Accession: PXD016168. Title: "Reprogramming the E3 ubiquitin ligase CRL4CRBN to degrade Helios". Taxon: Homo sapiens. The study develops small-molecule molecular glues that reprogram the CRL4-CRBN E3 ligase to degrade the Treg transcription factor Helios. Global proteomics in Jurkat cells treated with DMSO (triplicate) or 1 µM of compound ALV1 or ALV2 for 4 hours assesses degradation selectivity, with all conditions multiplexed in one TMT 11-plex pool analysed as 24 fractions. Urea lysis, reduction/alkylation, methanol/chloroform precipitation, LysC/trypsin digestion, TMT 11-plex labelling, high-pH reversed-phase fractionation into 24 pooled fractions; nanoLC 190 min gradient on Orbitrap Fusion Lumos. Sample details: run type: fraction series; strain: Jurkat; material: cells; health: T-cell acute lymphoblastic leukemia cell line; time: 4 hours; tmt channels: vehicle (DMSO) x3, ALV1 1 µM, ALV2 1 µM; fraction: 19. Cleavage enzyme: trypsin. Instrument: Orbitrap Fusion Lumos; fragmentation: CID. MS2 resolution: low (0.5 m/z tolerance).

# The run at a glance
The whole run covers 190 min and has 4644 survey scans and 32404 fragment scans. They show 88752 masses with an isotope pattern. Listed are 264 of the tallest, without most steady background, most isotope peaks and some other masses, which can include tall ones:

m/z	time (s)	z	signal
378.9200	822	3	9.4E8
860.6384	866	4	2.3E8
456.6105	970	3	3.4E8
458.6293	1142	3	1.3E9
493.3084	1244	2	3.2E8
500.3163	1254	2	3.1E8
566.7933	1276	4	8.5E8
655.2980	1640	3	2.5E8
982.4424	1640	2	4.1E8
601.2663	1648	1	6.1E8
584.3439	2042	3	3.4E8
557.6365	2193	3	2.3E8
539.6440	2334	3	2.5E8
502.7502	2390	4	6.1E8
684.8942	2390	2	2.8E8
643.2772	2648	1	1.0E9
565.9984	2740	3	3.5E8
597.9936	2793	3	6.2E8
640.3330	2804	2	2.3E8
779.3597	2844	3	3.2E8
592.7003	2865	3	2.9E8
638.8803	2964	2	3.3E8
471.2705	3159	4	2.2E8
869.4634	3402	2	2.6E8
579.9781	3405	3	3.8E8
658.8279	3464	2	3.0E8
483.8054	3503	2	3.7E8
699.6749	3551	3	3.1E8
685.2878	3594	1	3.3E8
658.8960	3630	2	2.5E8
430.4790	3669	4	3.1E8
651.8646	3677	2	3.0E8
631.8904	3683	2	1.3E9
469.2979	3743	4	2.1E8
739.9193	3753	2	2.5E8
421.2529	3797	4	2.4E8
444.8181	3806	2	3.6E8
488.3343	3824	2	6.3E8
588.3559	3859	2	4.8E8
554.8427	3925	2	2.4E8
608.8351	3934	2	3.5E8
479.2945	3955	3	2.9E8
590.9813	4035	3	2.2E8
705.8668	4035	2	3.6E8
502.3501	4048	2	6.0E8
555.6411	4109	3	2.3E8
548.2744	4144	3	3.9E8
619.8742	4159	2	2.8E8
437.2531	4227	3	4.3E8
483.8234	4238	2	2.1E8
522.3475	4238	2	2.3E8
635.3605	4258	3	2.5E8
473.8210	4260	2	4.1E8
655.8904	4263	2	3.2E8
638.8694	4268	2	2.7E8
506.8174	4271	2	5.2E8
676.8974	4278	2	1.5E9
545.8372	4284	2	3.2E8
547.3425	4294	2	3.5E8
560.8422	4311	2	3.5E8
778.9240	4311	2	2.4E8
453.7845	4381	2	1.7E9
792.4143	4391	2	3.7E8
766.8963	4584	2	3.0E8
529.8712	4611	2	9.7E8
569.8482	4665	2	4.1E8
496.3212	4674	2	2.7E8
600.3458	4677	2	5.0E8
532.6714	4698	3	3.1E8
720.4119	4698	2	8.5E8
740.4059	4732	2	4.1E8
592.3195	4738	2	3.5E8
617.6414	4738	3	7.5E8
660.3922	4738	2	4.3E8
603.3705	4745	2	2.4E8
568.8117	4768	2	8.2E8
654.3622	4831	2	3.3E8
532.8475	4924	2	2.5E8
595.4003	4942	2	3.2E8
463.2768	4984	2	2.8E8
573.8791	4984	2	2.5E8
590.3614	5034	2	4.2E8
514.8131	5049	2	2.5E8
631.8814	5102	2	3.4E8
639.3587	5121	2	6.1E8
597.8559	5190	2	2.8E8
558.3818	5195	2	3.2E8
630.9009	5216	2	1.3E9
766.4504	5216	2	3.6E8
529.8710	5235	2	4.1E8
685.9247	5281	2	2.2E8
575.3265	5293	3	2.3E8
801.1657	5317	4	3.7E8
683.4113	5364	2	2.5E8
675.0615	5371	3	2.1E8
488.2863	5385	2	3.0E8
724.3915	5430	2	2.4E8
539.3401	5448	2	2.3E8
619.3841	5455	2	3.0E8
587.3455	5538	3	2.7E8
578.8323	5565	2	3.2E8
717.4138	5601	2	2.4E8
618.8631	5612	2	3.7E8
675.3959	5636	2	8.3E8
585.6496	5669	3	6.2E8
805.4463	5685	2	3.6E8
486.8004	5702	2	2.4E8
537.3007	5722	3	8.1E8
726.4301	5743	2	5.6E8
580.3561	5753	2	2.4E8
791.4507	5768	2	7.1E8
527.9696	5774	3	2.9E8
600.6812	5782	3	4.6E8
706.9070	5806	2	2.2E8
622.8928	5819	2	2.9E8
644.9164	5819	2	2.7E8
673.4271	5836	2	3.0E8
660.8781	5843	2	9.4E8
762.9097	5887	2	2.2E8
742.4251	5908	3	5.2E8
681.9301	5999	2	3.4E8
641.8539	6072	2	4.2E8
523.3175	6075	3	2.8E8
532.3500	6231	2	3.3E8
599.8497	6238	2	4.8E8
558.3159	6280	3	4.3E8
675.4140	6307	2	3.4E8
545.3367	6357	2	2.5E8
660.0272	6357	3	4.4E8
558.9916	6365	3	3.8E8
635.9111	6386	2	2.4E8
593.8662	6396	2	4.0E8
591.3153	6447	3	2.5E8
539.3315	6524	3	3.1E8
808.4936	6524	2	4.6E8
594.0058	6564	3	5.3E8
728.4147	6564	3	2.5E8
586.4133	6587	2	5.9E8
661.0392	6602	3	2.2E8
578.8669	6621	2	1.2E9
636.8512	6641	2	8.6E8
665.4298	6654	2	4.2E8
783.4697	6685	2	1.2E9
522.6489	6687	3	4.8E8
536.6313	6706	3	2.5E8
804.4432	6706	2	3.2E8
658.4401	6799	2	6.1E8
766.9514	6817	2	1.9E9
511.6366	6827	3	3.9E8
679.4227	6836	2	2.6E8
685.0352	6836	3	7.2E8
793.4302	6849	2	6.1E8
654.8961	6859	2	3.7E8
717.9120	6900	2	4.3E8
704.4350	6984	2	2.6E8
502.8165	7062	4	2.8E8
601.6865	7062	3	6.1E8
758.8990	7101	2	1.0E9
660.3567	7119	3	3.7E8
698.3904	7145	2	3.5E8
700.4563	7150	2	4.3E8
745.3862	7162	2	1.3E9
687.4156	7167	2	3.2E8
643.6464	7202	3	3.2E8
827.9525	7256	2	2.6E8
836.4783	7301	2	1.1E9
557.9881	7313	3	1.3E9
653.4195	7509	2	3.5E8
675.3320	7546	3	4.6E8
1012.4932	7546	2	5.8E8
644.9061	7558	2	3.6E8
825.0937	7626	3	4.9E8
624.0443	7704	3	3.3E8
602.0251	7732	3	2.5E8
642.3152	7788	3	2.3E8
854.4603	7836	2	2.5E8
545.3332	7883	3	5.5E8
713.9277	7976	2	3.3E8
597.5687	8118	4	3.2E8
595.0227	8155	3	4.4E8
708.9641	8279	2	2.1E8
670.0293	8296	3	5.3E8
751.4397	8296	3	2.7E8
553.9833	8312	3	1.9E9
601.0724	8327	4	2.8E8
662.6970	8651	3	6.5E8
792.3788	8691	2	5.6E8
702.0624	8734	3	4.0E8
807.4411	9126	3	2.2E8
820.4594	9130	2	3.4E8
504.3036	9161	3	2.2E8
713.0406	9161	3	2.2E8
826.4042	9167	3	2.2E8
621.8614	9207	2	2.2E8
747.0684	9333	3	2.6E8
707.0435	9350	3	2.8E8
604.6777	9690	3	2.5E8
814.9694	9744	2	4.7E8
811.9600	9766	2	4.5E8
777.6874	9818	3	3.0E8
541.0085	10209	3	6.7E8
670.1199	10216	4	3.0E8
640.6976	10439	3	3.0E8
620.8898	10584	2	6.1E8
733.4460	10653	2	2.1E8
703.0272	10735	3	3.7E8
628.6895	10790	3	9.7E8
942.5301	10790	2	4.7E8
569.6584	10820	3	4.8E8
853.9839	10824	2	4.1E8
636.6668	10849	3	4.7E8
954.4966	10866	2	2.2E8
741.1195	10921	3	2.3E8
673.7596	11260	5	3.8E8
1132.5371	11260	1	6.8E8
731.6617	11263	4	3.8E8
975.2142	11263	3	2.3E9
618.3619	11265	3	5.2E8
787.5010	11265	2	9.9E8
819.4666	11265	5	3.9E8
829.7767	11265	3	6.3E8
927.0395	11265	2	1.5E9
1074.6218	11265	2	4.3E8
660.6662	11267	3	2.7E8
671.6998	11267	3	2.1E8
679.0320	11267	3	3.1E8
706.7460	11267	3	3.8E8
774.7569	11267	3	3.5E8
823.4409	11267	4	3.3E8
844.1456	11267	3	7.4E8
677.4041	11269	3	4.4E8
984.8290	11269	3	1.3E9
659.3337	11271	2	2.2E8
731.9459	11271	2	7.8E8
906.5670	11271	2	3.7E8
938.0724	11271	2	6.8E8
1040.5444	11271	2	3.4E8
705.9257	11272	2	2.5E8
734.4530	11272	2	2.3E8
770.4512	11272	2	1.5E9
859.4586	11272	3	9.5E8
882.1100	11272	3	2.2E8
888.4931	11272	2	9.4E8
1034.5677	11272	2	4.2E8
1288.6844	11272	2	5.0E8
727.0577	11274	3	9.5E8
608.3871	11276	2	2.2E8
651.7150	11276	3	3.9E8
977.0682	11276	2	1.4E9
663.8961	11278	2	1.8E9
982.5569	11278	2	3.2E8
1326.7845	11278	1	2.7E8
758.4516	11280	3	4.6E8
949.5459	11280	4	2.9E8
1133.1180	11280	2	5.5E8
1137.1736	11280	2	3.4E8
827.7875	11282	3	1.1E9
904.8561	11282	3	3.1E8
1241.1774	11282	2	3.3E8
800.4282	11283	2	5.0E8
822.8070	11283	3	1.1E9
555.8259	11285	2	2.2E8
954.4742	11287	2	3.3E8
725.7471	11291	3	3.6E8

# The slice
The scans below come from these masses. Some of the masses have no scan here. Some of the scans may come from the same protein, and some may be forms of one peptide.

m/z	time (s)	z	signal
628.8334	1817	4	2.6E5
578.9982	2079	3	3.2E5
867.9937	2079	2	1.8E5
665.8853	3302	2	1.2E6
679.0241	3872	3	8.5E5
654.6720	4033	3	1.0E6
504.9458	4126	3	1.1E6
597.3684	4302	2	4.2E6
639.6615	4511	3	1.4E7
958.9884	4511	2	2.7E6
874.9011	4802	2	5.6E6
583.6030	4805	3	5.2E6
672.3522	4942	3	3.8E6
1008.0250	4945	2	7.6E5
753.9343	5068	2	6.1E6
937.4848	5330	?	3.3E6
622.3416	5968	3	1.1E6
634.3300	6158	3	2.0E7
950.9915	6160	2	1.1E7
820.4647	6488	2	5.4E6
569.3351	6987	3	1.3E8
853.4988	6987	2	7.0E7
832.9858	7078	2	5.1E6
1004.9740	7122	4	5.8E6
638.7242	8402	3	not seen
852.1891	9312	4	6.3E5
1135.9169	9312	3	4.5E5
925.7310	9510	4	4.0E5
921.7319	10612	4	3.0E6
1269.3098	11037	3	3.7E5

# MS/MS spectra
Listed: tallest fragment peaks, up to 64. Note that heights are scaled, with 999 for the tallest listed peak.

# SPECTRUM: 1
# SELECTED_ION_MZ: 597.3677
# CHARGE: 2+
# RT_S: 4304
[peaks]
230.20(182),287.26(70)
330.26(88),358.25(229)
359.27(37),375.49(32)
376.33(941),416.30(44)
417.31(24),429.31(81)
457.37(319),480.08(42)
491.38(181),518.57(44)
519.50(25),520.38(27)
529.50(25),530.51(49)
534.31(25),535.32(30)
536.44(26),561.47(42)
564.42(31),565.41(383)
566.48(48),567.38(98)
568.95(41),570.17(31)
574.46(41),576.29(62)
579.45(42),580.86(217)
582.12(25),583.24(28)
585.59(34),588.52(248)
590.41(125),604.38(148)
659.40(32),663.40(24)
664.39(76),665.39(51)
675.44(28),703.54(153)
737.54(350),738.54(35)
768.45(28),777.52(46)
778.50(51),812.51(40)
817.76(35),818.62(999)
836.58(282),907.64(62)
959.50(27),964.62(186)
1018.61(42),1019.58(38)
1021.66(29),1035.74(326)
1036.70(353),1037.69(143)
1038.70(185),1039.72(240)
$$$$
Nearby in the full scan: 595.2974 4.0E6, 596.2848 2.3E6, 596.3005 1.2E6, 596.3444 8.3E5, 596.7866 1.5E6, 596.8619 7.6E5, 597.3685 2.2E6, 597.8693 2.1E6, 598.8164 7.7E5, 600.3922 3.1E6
Assignment: [+229.1629]-GAVFVDK[+229.1629] 0.99
From: Trafficking protein particle complex subunit 12 (TRAPPC12, Q8WVT3)
Annotated peaks: 376.33 y1; 491.38 y2; 590.41 y3; 737.54 y4; 836.58 y5; 907.64 y6; 287.26 b1; 358.25 b2; 457.37 b3; 604.38 b4; 703.54 b5; 818.62 b6; 330.26 a2; 429.31 a3; 588.52 prec-H2O 2+; 738.54 y4 M+1

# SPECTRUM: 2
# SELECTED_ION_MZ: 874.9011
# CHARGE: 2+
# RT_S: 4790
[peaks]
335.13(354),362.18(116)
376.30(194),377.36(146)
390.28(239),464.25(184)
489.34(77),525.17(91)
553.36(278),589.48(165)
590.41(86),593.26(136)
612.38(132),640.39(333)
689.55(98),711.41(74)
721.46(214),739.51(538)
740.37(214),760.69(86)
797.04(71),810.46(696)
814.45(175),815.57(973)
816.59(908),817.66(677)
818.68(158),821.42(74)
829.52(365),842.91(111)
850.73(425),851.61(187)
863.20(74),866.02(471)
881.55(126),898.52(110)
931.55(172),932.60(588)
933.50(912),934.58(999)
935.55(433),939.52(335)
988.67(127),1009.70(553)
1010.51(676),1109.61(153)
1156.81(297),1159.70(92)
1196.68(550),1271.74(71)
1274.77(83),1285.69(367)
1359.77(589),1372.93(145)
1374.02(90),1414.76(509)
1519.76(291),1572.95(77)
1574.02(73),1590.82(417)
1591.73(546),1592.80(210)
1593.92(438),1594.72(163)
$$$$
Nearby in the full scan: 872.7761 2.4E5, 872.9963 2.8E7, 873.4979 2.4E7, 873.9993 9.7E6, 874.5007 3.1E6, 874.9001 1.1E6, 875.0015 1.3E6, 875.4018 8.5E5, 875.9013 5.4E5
Assignment: [+229.1629]-C[+57.0215]YSVAAQFEEC[+57.0215]R 0.99
From: DnaJ homolog subfamily C member 13 (DNAJC13, O75165)
Annotated peaks: 335.13 y2; 464.25 y3; 593.26 y4; 740.37 y5; 939.52 y7; 1010.51 y8; 1109.61 y9; 1196.68 y10; 1359.77 y11; 390.28 b1; 553.36 b2; 640.39 b3; 739.51 b4; 810.46 b5; 881.55 b6; 1009.70 b7; 1156.81 b8; 1285.69 b9; 1414.76 b10; 721.46 b4-H2O; 362.18 a1; 612.38 a3; 711.41 a4; 866.02 prec-H2O 2+

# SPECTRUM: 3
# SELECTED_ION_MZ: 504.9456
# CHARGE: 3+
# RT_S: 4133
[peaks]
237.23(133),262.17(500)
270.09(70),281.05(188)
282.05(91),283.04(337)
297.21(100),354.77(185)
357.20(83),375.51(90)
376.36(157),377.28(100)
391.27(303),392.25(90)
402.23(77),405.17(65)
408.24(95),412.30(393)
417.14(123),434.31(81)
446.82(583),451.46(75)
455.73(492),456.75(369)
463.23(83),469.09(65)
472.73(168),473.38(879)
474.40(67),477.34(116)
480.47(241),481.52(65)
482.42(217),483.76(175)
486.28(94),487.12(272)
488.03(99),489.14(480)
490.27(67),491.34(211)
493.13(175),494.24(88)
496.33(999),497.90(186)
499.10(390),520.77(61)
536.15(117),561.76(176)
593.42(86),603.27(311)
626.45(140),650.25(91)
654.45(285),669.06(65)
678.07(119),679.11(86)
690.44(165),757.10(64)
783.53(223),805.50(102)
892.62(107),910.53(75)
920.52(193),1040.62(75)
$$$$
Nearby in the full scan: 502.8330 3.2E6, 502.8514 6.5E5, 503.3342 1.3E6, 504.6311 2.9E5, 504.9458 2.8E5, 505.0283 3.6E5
Assignment: [+229.1629]-HLLDDSVLESR 0.99
From: Ras-specific guanine nucleotide-releasing factor RalGPS1 (RALGPS1, Q5JS13)
Annotated peaks: 262.17 y2; 391.27 y3; 603.27 y5; 690.44 y6; 805.50 y7; 920.52 y8; 480.47 b2; 593.42 b3; 297.21 b3 2+; 354.77 b4 2+; 412.30 b5 2+; 910.53 b6; 455.73 b6 2+; 561.76 b8 2+; 626.45 b9 2+; 486.28 y4-H2O; 446.82 b6-H2O 2+; 496.33 b7-H2O 2+; 499.10 prec-H2O 3+; 392.25 y3 M+1; 481.52 b2 M+1

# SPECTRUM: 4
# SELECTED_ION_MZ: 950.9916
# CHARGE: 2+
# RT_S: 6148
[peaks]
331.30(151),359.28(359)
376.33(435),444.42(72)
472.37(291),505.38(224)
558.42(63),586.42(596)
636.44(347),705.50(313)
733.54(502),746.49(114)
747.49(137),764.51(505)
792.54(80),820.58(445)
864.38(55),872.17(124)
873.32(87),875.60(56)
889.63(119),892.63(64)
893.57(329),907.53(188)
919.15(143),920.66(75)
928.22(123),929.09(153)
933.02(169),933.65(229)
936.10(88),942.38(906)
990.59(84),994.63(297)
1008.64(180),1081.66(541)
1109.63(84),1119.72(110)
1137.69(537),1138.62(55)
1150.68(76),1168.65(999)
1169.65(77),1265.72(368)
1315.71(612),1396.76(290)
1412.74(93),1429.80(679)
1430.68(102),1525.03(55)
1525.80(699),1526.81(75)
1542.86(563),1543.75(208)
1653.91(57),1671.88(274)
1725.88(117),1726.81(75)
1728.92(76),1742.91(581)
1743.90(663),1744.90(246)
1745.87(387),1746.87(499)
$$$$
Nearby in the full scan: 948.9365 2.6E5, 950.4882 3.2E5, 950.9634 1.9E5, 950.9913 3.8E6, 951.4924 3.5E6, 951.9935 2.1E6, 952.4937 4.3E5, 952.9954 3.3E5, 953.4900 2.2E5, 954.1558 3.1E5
Assignment: [+229.1629]-ELNFSSTEQMEK[+229.1629] 0.99
From: Retinal rod rhodopsin-sensitive cGMP 3',5'-cyclic phosphodiesterase subunit delta (PDE6D, O43924)
Annotated peaks: 376.33 y1; 505.38 y2; 636.44 y3; 764.51 y4; 893.57 y5; 994.63 y6; 1081.66 y7; 1168.65 y8; 1315.71 y9; 1429.80 y10; 1542.86 y11; 359.28 b1; 472.37 b2; 586.42 b3; 733.54 b4; 820.58 b5; 907.53 b6; 1008.64 b7; 1137.69 b8; 1265.72 b9; 1396.76 b10; 1525.80 b11; 746.49 y4-H2O; 747.49 y4-NH3; 875.60 y5-H2O; 1150.68 y8-H2O; 1412.74 y10-NH3; 1525.03 y11-H2O; 889.63 b6-H2O; 990.59 b7-H2O; 1119.72 b8-H2O; 331.30 a1; 444.42 a2; 558.42 a3; 705.50 a4; 792.54 a5; 1109.63 a8; 942.38 prec-H2O 2+; 1138.62 b8 M+1; 1169.65 y8 M+1; 1430.68 y10 M+1; 1526.81 b11 M+1; 1543.75 y11 M+1

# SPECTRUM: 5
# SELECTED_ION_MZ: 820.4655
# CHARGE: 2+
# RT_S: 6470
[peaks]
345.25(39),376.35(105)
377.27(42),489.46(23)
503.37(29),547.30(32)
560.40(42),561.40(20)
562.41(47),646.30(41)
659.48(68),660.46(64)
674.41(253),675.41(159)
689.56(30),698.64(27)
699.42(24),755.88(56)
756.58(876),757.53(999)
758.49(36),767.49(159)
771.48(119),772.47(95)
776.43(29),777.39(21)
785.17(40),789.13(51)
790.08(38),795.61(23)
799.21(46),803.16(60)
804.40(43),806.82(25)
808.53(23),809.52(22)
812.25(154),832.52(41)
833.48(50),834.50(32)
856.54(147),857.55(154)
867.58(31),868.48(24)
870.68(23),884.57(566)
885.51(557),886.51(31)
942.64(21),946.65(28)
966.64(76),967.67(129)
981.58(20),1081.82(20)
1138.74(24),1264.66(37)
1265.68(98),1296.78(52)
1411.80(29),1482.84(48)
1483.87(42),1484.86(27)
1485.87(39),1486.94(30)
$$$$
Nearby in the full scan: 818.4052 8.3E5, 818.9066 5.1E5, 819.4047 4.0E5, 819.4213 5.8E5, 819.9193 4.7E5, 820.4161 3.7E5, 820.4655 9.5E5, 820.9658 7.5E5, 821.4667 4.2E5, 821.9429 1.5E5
Assignment: [+229.1629]-DGTGNPIPPWK[+229.1629] 0.99
From: 2'-5'-oligoadenylate synthase 2 (OAS2, P29728)
Annotated peaks: 376.35 y1; 562.41 y2; 659.48 y3; 756.58 y4; 966.64 y6; 345.25 b1; 503.37 b3; 560.40 b4; 674.41 b5; 771.48 b6; 884.57 b7; 981.58 b8; 1264.66 b10; 867.58 b7-NH3; 856.54 a7; 812.25 prec-NH3 2+; 561.40 b4 M+1

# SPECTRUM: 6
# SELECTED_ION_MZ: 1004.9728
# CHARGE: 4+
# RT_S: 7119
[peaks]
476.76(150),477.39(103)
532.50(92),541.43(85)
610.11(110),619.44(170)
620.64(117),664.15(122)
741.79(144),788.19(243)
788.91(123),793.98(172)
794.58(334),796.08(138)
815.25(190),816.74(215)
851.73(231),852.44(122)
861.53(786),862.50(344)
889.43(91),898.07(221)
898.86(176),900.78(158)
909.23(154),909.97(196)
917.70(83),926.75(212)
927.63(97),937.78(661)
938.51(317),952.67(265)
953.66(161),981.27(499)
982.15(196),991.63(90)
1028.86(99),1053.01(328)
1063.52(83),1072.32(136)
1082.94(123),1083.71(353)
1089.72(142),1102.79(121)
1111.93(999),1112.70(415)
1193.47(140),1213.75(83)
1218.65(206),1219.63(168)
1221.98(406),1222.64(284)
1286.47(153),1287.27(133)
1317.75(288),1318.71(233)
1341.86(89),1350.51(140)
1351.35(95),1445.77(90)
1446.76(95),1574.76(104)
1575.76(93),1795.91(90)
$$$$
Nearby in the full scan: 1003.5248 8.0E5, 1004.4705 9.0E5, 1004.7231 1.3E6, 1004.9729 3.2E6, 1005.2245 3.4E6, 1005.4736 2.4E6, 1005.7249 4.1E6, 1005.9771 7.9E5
Assignment: [+229.1629]-QGSGSSQPMEVQEGYGFGSGDDPYSSAEPHVSGVK[+229.1629] as its M+1 isotope 0.60 / [+229.1629]-Q[+0.9840]GSGSSQPMEVQEGYGFGSGDDPYSSAEPHVSGVK[+229.1629] 0.15 / [+229.1629]-QGSGSSQPMEVQ[+0.9840]EGYGFGSGDDPYSSAEPHVSGVK[+229.1629] 0.05 / something unlisted 0.20
From: Transcription intermediary factor 1-beta (TRIM28, Q13263), if the peptide is right
Annotated peaks for the first candidate: 532.50 y3; 619.44 y4; 952.67 y7; 664.15 y11 2+; 793.98 y13 2+; 851.73 y14 2+; 909.23 y15 2+; 937.78 y16 2+; 981.27 y17 2+; 1082.94 y19 2+; 1111.93 y20 2+; 741.79 y20 3+; 1193.47 y21 2+; 796.08 y21 3+; 1221.98 y22 2+; 1286.47 y23 2+; 1350.51 y24 2+; 900.78 y24 3+; 861.53 b7; 1089.72 b9; 1218.65 b10; 1317.75 b11; 1445.77 b12; 1574.76 b13; 1028.86 b18 2+; 1072.32 b19 2+; 1102.79 y20-H2O 2+; 541.43 b4-H2O or y8 2+; 862.50 b7 M+1; 953.66 y7 M+1; 1219.63 b10 M+1; 1318.71 b11 M+1; 1446.76 b12 M+1; 1575.76 b13 M+1

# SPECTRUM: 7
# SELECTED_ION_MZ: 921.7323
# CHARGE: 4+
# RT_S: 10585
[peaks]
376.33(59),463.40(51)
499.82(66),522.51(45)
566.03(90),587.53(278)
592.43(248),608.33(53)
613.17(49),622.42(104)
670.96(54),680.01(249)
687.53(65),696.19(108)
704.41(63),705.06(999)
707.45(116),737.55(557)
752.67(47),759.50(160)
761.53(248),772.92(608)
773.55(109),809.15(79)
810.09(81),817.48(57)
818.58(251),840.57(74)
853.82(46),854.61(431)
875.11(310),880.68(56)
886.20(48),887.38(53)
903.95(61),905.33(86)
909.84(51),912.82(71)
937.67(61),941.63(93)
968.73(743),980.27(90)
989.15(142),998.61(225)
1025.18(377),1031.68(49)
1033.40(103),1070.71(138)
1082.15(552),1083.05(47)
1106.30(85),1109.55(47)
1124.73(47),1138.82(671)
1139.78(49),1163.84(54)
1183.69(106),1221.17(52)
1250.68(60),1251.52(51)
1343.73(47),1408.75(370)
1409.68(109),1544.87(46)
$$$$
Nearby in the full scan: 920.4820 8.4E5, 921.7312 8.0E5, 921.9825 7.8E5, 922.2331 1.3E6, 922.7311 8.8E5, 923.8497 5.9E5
Assignment: [+229.1629]-K[+229.1629]PPMMSIDDAYEVLNLPQGQGPHDESK[+229.1629] 0.99
From: DnaJ homolog subfamily C member 13 (DNAJC13, O75165)
Annotated peaks: 376.33 y1; 463.40 y2; 592.43 y3; 707.45 y4; 941.63 y6; 998.61 y7; 499.82 y7 2+; 1183.69 y9; 1408.75 y11; 705.06 y11 2+; 761.53 y12 2+; 818.58 y13 2+; 875.11 y14 2+; 989.15 y16 2+; 1070.71 y17 2+; 1106.30 y18 2+; 1163.84 y19 2+; 1221.17 y20 2+; 1033.40 y26 3+; 587.53 b1; 522.51 b5 2+; 566.03 b6 2+; 622.42 b7 2+; 680.01 b8 2+; 737.55 b9 2+; 1544.87 b10; 772.92 b10 2+; 854.61 b11 2+; 968.73 b13 2+; 1025.18 b14 2+; 1082.15 b15 2+; 1138.82 b16 2+; 1343.73 b20 2+; 1109.55 y8-NH3; 980.27 y16-H2O 2+; 1409.68 y11 M+1

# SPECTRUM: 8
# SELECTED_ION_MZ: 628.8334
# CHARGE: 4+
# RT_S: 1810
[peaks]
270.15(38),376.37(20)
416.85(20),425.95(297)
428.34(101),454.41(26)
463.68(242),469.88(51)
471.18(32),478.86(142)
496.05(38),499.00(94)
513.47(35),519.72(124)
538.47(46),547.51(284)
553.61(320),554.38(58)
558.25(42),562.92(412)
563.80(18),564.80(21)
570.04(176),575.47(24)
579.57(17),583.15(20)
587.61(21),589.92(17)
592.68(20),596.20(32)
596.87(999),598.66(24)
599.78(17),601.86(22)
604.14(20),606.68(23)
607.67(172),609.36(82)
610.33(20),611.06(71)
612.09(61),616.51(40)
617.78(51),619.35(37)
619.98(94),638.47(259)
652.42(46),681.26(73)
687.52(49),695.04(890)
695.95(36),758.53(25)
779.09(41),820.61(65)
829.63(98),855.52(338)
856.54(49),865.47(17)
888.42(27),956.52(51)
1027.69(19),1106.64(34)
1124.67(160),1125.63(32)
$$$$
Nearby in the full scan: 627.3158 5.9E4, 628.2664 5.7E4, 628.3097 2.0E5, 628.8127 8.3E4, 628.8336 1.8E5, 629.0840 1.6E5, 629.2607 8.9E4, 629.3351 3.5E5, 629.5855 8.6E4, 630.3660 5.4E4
Assignment: [+229.1629]-RPASPSSPEHLPATPAESPAQR 0.99
From: Sin3 histone deacetylase corepressor complex component SDS3 (SUDS3, Q9H7L9)
Annotated peaks: 558.25 y5; 687.52 y6; 758.53 y7; 855.52 y8; 428.34 y8 2+; 956.52 y9; 478.86 y9 2+; 1124.67 y11; 562.92 y11 2+; 570.04 b9 2+; 638.47 b10 2+; 695.04 b11 2+; 463.68 b11 3+; 779.09 b13 2+; 519.72 b13 3+; 829.63 b14 2+; 553.61 b14 3+; 609.36 b16 3+; 454.41 y4-NH3; 856.54 y8 M+1; 1125.63 y11 M+1

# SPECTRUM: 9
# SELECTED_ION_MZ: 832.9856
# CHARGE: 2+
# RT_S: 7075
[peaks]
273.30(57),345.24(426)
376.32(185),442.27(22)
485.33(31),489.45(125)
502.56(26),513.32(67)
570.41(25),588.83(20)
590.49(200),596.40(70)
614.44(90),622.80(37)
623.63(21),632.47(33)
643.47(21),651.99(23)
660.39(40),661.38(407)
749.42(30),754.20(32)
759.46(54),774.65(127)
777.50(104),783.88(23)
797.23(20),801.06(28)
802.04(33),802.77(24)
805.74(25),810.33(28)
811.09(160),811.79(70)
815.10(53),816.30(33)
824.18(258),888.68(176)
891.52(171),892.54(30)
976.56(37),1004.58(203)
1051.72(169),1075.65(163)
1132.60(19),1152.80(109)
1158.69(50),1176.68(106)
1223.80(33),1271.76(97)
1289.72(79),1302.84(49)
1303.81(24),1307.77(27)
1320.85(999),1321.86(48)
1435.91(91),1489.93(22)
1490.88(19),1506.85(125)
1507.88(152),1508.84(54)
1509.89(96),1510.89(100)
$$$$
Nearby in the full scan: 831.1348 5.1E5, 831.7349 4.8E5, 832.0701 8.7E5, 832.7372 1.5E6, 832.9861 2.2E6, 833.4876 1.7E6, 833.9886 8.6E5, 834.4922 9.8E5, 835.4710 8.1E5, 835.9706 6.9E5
Assignment: [+229.1629]-DPATYNIATLK[+229.1629] 0.99
From: DnaJ homolog subfamily C member 13 (DNAJC13, O75165)
Annotated peaks: 376.32 y1; 489.45 y2; 590.49 y3; 661.38 y4; 774.65 y5; 888.68 y6; 1051.72 y7; 1152.80 y8; 1223.80 y9; 1320.85 y10; 345.24 b1; 442.27 b2; 513.32 b3; 614.44 b4; 777.50 b5; 891.52 b6; 1004.58 b7; 1075.65 b8; 1176.68 b9; 1289.72 b10; 643.47 y4-H2O; 1302.84 y10-H2O; 651.99 y10-H2O 2+; 596.40 b4-H2O; 759.46 b5-H2O; 1158.69 b9-H2O; 1271.76 b10-H2O; 485.33 a3; 749.42 a5; 976.56 a7; 824.18 prec-H2O 2+; 892.54 b6 M+1; 1321.86 y10 M+1

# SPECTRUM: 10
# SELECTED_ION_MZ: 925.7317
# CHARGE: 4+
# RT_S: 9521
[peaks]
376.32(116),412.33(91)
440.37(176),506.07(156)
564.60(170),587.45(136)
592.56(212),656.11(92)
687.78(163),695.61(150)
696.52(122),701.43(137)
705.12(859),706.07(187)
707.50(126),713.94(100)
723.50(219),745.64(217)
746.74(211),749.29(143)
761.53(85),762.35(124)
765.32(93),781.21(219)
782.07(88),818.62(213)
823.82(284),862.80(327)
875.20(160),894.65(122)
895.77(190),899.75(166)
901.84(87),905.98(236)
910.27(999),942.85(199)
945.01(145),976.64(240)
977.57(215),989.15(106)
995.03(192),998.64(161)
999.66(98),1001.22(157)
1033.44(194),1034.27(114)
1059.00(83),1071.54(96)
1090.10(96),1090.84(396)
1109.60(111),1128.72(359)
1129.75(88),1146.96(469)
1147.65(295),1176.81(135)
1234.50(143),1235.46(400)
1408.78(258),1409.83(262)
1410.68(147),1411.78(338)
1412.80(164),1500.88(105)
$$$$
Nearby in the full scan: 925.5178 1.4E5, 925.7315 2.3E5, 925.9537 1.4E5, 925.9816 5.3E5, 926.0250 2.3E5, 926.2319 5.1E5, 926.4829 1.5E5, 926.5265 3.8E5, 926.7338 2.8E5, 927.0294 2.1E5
Relative to scan 7, this peptide measures about 16.00 Da heavier. The peaks in common include scan 7's y4, y7, y11, y11 2+, y12 2+, y13 2+, y14 2+ and y16 2+. Shifted by that mass, divided by the ion's charge: scan 7's b9 2+ to 745.64, b10 2+ to 781.21, b11 2+ to 862.80, b13 2+ to 976.64, b14 2+ to 1033.44.
Assignment: [+229.1629]-K[+229.1629]PPM[+15.9949]MSIDDAYEVLNLPQGQGPHDESK[+229.1629] 0.55 / [+229.1629]-K[+229.1629]PPMM[+15.9949]SIDDAYEVLNLPQGQGPHDESK[+229.1629] 0.45
These differ only in where the modification sits.
From: DnaJ homolog subfamily C member 13 (DNAJC13, O75165)
Annotated peaks for the first candidate: 376.32 y1; 592.56 y3; 707.50 y4; 998.64 y7; 1408.78 y11; 705.12 y11 2+; 761.53 y12 2+; 818.62 y13 2+; 875.20 y14 2+; 989.15 y16 2+; 587.45 b1; 745.64 b9 2+; 781.21 b10 2+; 862.80 b11 2+; 976.64 b13 2+; 1033.44 b14 2+; 1090.10 b15 2+; 1146.96 b16 2+; 1128.72 b6-H2O; 999.66 y7 M+1; 1409.83 y11 M+1

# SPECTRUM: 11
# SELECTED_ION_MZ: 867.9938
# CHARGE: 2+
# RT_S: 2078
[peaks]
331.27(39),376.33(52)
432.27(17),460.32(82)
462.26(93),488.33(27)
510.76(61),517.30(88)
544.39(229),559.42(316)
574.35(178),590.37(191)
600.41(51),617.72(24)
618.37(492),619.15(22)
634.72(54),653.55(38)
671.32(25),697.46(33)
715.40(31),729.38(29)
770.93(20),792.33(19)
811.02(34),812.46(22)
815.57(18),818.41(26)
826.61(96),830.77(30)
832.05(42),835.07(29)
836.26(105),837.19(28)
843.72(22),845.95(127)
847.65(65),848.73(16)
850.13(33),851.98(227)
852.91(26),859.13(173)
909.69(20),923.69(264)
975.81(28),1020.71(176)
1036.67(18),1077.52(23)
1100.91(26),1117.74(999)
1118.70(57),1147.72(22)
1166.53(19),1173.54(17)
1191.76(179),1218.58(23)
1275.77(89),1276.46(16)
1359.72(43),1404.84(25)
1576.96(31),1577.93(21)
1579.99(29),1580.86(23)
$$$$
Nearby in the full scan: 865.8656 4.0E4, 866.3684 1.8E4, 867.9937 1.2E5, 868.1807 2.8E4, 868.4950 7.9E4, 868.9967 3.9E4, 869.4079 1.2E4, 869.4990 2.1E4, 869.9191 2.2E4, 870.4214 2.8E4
Assignment: [+229.1629]-TEGTPPPPGQPAK[+229.1629] 0.99
From: Probable E3 ubiquitin-protein ligase HECTD4 (HECTD4, Q9Y4D8)
Annotated peaks: 376.33 y1; 544.39 y3; 729.38 y5; 826.61 y6; 923.69 y7; 462.26 y7 2+; 1020.71 y8; 510.76 y8 2+; 1117.74 y9; 559.42 y9 2+; 1275.77 y11; 1404.84 y12; 331.27 b1; 460.32 b2; 517.30 b3; 618.37 b4; 715.40 b5; 812.46 b6; 1191.76 b10; 1359.72 b12; 600.41 b4-H2O; 697.46 b5-H2O; 432.27 a2; 590.37 a4; 859.13 prec-H2O 2+; 1118.70 y9 M+1

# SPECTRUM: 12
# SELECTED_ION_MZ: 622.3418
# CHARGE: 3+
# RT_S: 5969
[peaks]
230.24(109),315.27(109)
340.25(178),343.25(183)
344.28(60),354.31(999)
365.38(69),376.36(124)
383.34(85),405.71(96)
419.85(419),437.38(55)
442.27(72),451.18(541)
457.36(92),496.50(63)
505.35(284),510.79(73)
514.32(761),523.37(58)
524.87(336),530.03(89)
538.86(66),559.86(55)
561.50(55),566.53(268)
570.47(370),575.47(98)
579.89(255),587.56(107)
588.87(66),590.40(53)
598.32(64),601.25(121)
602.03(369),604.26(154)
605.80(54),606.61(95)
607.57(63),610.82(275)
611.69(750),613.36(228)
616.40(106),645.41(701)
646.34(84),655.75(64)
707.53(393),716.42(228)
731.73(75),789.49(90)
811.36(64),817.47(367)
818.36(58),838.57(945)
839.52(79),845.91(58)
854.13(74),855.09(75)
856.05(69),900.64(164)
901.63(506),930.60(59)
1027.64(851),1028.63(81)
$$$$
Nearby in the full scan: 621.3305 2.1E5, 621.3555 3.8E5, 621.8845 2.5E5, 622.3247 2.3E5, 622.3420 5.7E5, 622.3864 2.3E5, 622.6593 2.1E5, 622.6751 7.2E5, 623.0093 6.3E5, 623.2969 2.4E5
Assignment: [+229.1629]-QVLHMPLTAPVC[+57.0215]NR 0.99
From: Protein NPAT (NPAT, Q14207)
Annotated peaks: 645.41 y5; 716.42 y6; 817.47 y7; 930.60 y8; 1027.64 y9; 514.32 y9 2+; 579.89 y10 2+; 457.36 b2; 570.47 b3; 707.53 b4; 354.31 b4 2+; 838.57 b5; 419.85 b5 2+; 524.87 b7 2+; 575.47 b8 2+; 610.82 b9 2+; 505.35 y9-H2O 2+; 566.53 b8-H2O 2+; 602.03 b9-H2O 2+; 616.40 prec-H2O 3+; 646.34 y5 M+1; 818.36 y7 M+1; 839.52 b5 M+1; 1028.63 y9 M+1

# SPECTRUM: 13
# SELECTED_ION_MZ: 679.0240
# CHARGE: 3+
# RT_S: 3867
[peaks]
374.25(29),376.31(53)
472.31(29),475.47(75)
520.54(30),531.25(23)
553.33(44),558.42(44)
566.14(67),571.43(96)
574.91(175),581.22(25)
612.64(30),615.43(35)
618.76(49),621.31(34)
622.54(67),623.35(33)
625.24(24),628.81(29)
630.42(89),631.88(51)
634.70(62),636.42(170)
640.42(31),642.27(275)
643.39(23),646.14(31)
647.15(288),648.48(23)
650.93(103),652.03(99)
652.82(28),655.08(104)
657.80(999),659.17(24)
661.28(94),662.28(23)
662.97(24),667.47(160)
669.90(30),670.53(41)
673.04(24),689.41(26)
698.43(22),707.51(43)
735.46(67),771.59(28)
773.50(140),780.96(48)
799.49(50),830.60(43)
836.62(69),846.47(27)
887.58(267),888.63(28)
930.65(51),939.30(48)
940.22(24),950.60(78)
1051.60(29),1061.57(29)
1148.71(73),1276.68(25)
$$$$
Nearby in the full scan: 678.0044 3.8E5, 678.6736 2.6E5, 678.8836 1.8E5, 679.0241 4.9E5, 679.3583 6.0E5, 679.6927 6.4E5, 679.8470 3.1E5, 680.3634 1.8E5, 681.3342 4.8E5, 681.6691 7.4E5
Assignment: [+229.1629]-QLQAEMMQSHM[+15.9949]VK[+229.1629] 0.99
From: von Willebrand factor A domain-containing protein 8 (VWA8, A3KMH1)
Annotated peaks: 376.31 y1; 475.47 y2; 622.54 y3; 846.47 y5; 670.53 b4; 799.49 b5; 930.65 b6; 1061.57 b7; 1276.68 b9; 707.51 b10 2+; 780.96 b11 2+; 571.43 a3; 623.35 y3 M+1

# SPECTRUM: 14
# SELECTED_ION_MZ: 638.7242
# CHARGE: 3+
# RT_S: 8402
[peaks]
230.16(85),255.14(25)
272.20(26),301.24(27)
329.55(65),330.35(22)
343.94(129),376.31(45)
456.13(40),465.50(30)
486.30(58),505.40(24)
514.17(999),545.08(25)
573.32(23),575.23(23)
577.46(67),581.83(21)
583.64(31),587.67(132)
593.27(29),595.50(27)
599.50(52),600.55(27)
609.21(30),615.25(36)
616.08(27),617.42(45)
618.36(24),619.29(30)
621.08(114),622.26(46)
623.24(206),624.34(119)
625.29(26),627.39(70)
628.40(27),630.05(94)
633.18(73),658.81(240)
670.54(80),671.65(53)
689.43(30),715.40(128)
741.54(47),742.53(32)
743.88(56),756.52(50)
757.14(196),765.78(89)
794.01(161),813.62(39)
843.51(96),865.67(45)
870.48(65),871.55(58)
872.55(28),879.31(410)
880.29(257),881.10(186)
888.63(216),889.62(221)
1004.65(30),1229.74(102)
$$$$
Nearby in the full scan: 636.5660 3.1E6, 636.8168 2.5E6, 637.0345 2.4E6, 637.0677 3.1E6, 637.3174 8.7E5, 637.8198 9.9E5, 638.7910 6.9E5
Assignment: [+229.1629]-VK[+229.1629]PQDFAAITIPR 0.99
From: Transcription factor 19 (TCF19, Q9Y242)
Annotated peaks: 272.20 y2; 486.30 y4; 599.50 y5; 670.54 y6; 741.54 y7; 888.63 y8; 343.94 b2 2+; 514.17 b5 2+; 587.67 b6 2+; 623.24 b7 2+; 658.81 b8 2+; 715.40 b9 2+; 765.78 b10 2+; 301.24 a1; 600.55 y5 M+1

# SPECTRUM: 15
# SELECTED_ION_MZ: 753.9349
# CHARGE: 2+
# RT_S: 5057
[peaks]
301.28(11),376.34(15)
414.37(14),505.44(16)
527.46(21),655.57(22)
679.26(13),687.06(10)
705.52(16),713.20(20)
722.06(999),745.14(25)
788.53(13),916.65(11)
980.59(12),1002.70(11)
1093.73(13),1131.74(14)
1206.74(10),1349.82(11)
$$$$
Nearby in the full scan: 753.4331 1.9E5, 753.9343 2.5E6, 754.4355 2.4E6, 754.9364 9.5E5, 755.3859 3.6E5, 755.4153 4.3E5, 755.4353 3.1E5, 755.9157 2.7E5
Assignment: [+229.1629]-ALLQM[+15.9949]AEEK[+229.1629] 0.90
From: Gamma-taxilin (TXLNG, Q9NUQ3)
Annotated peaks: 376.34 y1; 505.44 y2; 301.28 b1; 414.37 b2; 527.46 b3; 655.57 b4; 1002.70 b7; 1131.74 b8; 745.14 prec-H2O 2+

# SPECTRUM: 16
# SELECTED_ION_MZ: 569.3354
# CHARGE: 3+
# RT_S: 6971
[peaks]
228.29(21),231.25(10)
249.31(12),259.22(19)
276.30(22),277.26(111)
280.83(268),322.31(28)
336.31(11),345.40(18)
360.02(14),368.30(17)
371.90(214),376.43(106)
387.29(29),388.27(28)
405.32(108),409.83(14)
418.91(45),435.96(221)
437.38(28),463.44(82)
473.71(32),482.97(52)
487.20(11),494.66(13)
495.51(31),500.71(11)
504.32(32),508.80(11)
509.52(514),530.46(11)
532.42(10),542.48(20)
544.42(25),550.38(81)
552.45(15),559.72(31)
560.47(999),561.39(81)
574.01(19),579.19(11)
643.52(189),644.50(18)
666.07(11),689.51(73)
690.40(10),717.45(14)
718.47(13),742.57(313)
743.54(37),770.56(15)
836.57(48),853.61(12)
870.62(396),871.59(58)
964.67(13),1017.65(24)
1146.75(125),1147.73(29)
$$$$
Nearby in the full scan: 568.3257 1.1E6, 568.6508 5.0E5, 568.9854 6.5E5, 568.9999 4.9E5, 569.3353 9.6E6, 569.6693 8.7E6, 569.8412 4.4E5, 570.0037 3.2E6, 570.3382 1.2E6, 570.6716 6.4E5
Assignment: [+229.1629]-TVNVVQFEPSK[+229.1629] 0.99
From: Glycine--tRNA ligase (GARS1, P41250)
Annotated peaks: 376.43 y1; 463.44 y2; 560.47 y3; 280.83 y3 2+; 689.51 y4; 836.57 y5; 418.91 y5 2+; 964.67 y6; 482.97 y6 2+; 544.42 b3; 643.52 b4; 322.31 b4 2+; 742.57 b5; 371.90 b5 2+; 870.62 b6; 435.96 b6 2+; 1017.65 b7; 509.52 b7 2+; 1146.75 b8; 542.48 y3-H2O; 561.39 y3 M+1; 644.50 b4 M+1; 690.40 y4 M+1; 743.54 b5 M+1; 871.59 b6 M+1; 1147.73 b8 M+1

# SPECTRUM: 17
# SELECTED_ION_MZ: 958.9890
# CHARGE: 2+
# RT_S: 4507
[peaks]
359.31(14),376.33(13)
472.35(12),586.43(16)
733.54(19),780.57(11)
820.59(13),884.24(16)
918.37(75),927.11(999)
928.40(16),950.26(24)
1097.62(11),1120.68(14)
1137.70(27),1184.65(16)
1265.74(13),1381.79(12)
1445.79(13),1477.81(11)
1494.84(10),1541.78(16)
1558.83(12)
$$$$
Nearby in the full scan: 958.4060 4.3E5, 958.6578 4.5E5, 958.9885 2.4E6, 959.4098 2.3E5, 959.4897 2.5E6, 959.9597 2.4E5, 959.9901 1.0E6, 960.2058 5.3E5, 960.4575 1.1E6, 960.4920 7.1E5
Relative to scan 4, this peptide measures about 15.99 Da heavier. The peaks in common include that scan's b2, b3, b4, b8, b9 and y1. Shifted by that mass: scan 4's y4 to 780.57.
Assignment: [+229.1629]-ELNFSSTEQM[+15.9949]EK[+229.1629] 0.90
From: Retinal rod rhodopsin-sensitive cGMP 3',5'-cyclic phosphodiesterase subunit delta (PDE6D, O43924)
Annotated peaks: 376.33 y1; 780.57 y4; 472.35 b2; 586.43 b3; 733.54 b4; 1137.70 b8; 1265.74 b9; 950.26 prec-H2O 2+

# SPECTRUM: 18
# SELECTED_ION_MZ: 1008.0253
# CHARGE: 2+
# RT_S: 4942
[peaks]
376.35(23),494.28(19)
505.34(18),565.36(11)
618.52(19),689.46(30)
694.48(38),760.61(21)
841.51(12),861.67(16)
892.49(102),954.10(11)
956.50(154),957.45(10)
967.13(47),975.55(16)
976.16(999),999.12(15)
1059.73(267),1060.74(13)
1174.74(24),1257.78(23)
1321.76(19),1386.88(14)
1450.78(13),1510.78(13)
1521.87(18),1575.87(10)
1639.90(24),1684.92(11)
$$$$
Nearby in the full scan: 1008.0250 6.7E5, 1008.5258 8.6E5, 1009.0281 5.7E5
Assignment: [+229.1629]-TYAEM[+15.9949]DPTTAALEK[+229.1629] 0.99
From: Histone acetyltransferase KAT8 (KAT8, Q9H7Z6)
Annotated peaks: 376.35 y1; 618.52 y3; 689.46 y4; 760.61 y5; 861.67 y6; 1059.73 y8; 1174.74 y9; 565.36 b3; 694.48 b4; 841.51 b5; 956.50 b6; 1510.78 b12; 1639.90 b13; 957.45 b6 M+1; 1060.74 y8 M+1

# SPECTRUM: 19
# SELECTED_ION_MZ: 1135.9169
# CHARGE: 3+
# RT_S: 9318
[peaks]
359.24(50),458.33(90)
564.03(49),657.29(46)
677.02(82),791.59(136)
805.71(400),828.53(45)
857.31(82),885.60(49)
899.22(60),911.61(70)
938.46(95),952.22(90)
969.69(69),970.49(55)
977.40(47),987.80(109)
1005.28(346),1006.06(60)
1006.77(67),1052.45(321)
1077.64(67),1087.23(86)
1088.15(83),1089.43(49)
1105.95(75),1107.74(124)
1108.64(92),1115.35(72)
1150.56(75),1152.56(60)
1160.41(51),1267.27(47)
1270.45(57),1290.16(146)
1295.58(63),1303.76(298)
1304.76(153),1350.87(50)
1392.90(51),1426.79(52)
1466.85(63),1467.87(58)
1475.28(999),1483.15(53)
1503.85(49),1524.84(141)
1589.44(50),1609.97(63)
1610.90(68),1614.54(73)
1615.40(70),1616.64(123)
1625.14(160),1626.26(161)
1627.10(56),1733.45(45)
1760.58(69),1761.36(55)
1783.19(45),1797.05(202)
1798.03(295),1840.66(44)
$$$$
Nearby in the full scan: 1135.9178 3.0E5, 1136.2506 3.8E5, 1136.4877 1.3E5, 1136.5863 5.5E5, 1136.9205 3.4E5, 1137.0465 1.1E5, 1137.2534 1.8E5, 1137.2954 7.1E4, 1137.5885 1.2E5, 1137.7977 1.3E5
Assignment: [+229.1629]-EVPGSEAARPEQEPPVAEPVPVC[+57.0215]TIFSQR 0.99
From: Trafficking protein particle complex subunit 12 (TRAPPC12, Q8WVT3)
Annotated peaks: 911.61 y7; 1107.74 y9; 1303.76 y11; 1503.85 y13; 1797.05 y16; 899.22 y16 2+; 359.24 b1; 458.33 b2; 828.53 b6; 564.03 b9 2+; 677.02 b11 2+; 1609.97 b13; 805.71 b13 2+; 952.22 b16 2+; 987.80 b17 2+; 1052.45 b18 2+; 1616.64 b28 2+; 1304.76 y11 M+1; 1610.90 b13 M+1

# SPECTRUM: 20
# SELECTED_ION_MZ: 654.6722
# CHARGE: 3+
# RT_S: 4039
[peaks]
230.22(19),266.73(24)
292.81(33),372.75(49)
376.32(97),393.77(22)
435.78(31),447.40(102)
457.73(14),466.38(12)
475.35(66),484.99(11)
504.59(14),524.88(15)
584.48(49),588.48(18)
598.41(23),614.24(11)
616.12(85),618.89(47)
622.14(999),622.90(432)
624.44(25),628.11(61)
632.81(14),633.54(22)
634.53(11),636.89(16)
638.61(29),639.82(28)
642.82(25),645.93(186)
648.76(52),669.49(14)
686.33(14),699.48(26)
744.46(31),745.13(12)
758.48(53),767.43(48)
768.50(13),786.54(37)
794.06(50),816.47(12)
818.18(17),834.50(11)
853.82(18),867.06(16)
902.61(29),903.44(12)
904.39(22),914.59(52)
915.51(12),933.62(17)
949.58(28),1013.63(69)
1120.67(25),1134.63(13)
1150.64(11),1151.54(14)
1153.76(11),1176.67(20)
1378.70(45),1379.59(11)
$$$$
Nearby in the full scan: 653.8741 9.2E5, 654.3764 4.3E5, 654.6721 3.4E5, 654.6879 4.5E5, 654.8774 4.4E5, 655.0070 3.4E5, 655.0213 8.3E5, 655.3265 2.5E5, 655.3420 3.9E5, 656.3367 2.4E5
Assignment: [+229.1629]-TYGSEFVYSDHAK[+229.1629] 0.99
From: DnaJ homolog subfamily C member 13 (DNAJC13, O75165)
Annotated peaks: 376.32 y1; 447.40 y2; 584.48 y3; 292.81 y3 2+; 699.48 y4; 786.54 y5; 949.58 y6; 475.35 y6 2+; 598.41 y8 2+; 767.43 b5; 914.59 b6; 1013.63 b7; 1176.67 b8; 1378.70 b10; 758.48 b11 2+; 794.06 b12 2+; 648.76 prec-H2O 3+; 768.50 b5 M+1; 915.51 b6 M+1; 1379.59 b10 M+1

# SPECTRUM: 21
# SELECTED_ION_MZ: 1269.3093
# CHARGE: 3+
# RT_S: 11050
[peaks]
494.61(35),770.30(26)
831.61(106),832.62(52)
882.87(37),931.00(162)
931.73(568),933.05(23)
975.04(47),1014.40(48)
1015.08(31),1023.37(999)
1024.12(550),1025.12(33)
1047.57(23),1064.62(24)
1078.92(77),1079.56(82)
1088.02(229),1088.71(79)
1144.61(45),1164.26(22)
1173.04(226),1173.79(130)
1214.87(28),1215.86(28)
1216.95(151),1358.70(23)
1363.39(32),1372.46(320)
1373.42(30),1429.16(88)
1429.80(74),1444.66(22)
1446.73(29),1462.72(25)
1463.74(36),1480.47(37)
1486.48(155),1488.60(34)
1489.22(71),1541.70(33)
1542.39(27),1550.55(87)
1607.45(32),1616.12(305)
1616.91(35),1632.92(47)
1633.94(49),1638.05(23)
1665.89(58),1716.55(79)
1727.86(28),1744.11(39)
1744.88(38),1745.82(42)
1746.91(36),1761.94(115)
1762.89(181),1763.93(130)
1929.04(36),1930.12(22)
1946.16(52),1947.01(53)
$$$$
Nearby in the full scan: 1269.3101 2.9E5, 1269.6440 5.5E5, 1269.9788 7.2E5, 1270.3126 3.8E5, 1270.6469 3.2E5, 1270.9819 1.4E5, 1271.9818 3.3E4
Assignment: NYVTVMQNNPLTSGLEPSPPQC[+57.0215]DYIRPSLTGK[+229.1629] 0.90
From: SH2/SH3 adapter protein NCK1 (NCK1, P16333)
Annotated peaks: 831.61 y6; 494.61 y7 2+; 931.00 y14 2+; 1023.37 y16 2+; 1088.02 y17 2+; 1173.04 y19 2+; 1429.16 y24 2+; 1064.62 b9; 1462.72 b13; 1632.92 b15; 1761.94 b16; 1946.16 b18; 1214.87 b22 2+; 1488.60 b26 2+; 1047.57 b9-NH3; 1358.70 b12-NH3; 1444.66 b13-H2O; 832.62 y6 M+1; 1633.94 b15 M+1; 1947.01 b18 M+1

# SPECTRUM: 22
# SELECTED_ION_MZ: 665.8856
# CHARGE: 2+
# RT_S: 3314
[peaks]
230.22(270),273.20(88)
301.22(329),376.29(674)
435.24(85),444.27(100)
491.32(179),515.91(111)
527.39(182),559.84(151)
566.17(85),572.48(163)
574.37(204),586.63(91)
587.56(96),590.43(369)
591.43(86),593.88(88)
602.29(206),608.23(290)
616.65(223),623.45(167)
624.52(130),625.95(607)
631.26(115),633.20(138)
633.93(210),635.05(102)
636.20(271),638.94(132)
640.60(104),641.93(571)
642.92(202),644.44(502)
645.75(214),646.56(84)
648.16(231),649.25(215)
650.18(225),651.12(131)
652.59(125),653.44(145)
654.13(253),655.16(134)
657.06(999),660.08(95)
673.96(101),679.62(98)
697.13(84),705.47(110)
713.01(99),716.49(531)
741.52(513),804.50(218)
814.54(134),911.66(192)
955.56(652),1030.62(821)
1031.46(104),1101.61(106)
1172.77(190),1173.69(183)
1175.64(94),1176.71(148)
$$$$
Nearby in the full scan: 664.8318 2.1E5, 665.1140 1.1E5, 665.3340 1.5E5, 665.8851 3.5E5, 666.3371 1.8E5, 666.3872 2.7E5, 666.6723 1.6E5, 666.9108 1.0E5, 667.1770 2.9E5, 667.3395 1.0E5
Assignment: [+229.1629]-APQ[+0.9840]VDVDK[+229.1629] 0.98
From: Glycine--tRNA ligase (GARS1, P41250)
Annotated peaks: 376.29 y1; 491.32 y2; 590.43 y3; 705.47 y4; 804.50 y5; 1030.62 y7; 515.91 y7 2+; 301.22 b1; 527.39 b3; 741.52 b5; 955.56 b7; 273.20 a1; 657.06 prec-H2O 2+; 591.43 y3 M+1; 1031.46 y7 M+1

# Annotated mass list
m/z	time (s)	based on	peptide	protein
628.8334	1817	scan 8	[+229.1629]-RPASPSSPEHLPATPAESPAQR	SUDS3
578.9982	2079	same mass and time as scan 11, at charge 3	[+229.1629]-TEGTPPPPGQPAK[+229.1629]	HECTD4
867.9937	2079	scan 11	[+229.1629]-TEGTPPPPGQPAK[+229.1629]	HECTD4
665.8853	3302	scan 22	[+229.1629]-APQ[+0.9840]VDVDK[+229.1629]	GARS1
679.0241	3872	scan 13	[+229.1629]-QLQAEMMQSHM[+15.9949]VK[+229.1629]	VWA8
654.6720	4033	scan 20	[+229.1629]-TYGSEFVYSDHAK[+229.1629]	DNAJC13
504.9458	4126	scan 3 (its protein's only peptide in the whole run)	[+229.1629]-HLLDDSVLESR	RALGPS1 (rests on one peptide)
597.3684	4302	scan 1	[+229.1629]-GAVFVDK[+229.1629]	TRAPPC12
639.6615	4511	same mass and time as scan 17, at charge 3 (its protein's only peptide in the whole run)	[+229.1629]-ELNFSSTEQM[+15.9949]EK[+229.1629]	PDE6D (rests on one peptide)
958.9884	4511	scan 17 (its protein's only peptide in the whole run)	[+229.1629]-ELNFSSTEQM[+15.9949]EK[+229.1629]	PDE6D (rests on one peptide)
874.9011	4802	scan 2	[+229.1629]-C[+57.0215]YSVAAQFEEC[+57.0215]R	DNAJC13
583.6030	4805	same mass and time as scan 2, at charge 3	[+229.1629]-C[+57.0215]YSVAAQFEEC[+57.0215]R	DNAJC13
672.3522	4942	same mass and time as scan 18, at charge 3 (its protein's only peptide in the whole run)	[+229.1629]-TYAEM[+15.9949]DPTTAALEK[+229.1629]	KAT8 (rests on one peptide)
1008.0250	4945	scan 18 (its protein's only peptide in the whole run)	[+229.1629]-TYAEM[+15.9949]DPTTAALEK[+229.1629]	KAT8 (rests on one peptide)
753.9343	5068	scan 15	[+229.1629]-ALLQM[+15.9949]AEEK[+229.1629]	TXLNG
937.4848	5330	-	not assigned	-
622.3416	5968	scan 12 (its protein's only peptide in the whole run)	[+229.1629]-QVLHMPLTAPVC[+57.0215]NR	NPAT (rests on one peptide)
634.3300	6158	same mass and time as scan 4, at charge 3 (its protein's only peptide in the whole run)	[+229.1629]-ELNFSSTEQMEK[+229.1629]	PDE6D (rests on one peptide)
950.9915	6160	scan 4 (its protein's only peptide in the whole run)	[+229.1629]-ELNFSSTEQMEK[+229.1629]	PDE6D (rests on one peptide)
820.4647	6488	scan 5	[+229.1629]-DGTGNPIPPWK[+229.1629]	OAS2
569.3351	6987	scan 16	[+229.1629]-TVNVVQFEPSK[+229.1629]	GARS1
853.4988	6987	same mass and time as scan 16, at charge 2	[+229.1629]-TVNVVQFEPSK[+229.1629]	GARS1
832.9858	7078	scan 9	[+229.1629]-DPATYNIATLK[+229.1629]	DNAJC13
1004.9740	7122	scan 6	[+229.1629]-QGSGSSQPMEVQEGYGFGSGDDPYSSAEPHVSGVK[+229.1629] as its M+1 isotope (uncertain)	TRIM28, if the peptide is right
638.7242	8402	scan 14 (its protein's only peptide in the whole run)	[+229.1629]-VK[+229.1629]PQDFAAITIPR	TCF19 (rests on one peptide)
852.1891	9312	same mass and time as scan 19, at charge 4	[+229.1629]-EVPGSEAARPEQEPPVAEPVPVC[+57.0215]TIFSQR	TRAPPC12
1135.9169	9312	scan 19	[+229.1629]-EVPGSEAARPEQEPPVAEPVPVC[+57.0215]TIFSQR	TRAPPC12
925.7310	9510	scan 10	[+229.1629]-K[+229.1629]PPM[+15.9949]MSIDDAYEVLNLPQGQGPHDESK[+229.1629] (site uncertain)	DNAJC13
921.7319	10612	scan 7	[+229.1629]-K[+229.1629]PPMMSIDDAYEVLNLPQGQGPHDESK[+229.1629]	DNAJC13
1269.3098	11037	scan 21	NYVTVMQNNPLTSGLEPSPPQC[+57.0215]DYIRPSLTGK[+229.1629]	NCK1

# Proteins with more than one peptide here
- Scans 1 and 19: 2 peptides of Trafficking protein particle complex subunit 12 (TRAPPC12, Q8WVT3). These scans cover residues 138-166 and 329-335 of its 735 residues.
- Scans 2, 7, 9, 10 and 20: 4 peptides of DnaJ homolog subfamily C member 13 (DNAJC13, O75165). These scans cover residues 266-276, 1293-1319, 1480-1491 and 1672-1684 of its 2243 residues.
- Scans 16 and 22: 2 peptides of Glycine--tRNA ligase (GARS1, P41250). These scans cover residues 86-93 and 491-501 of its 739 residues.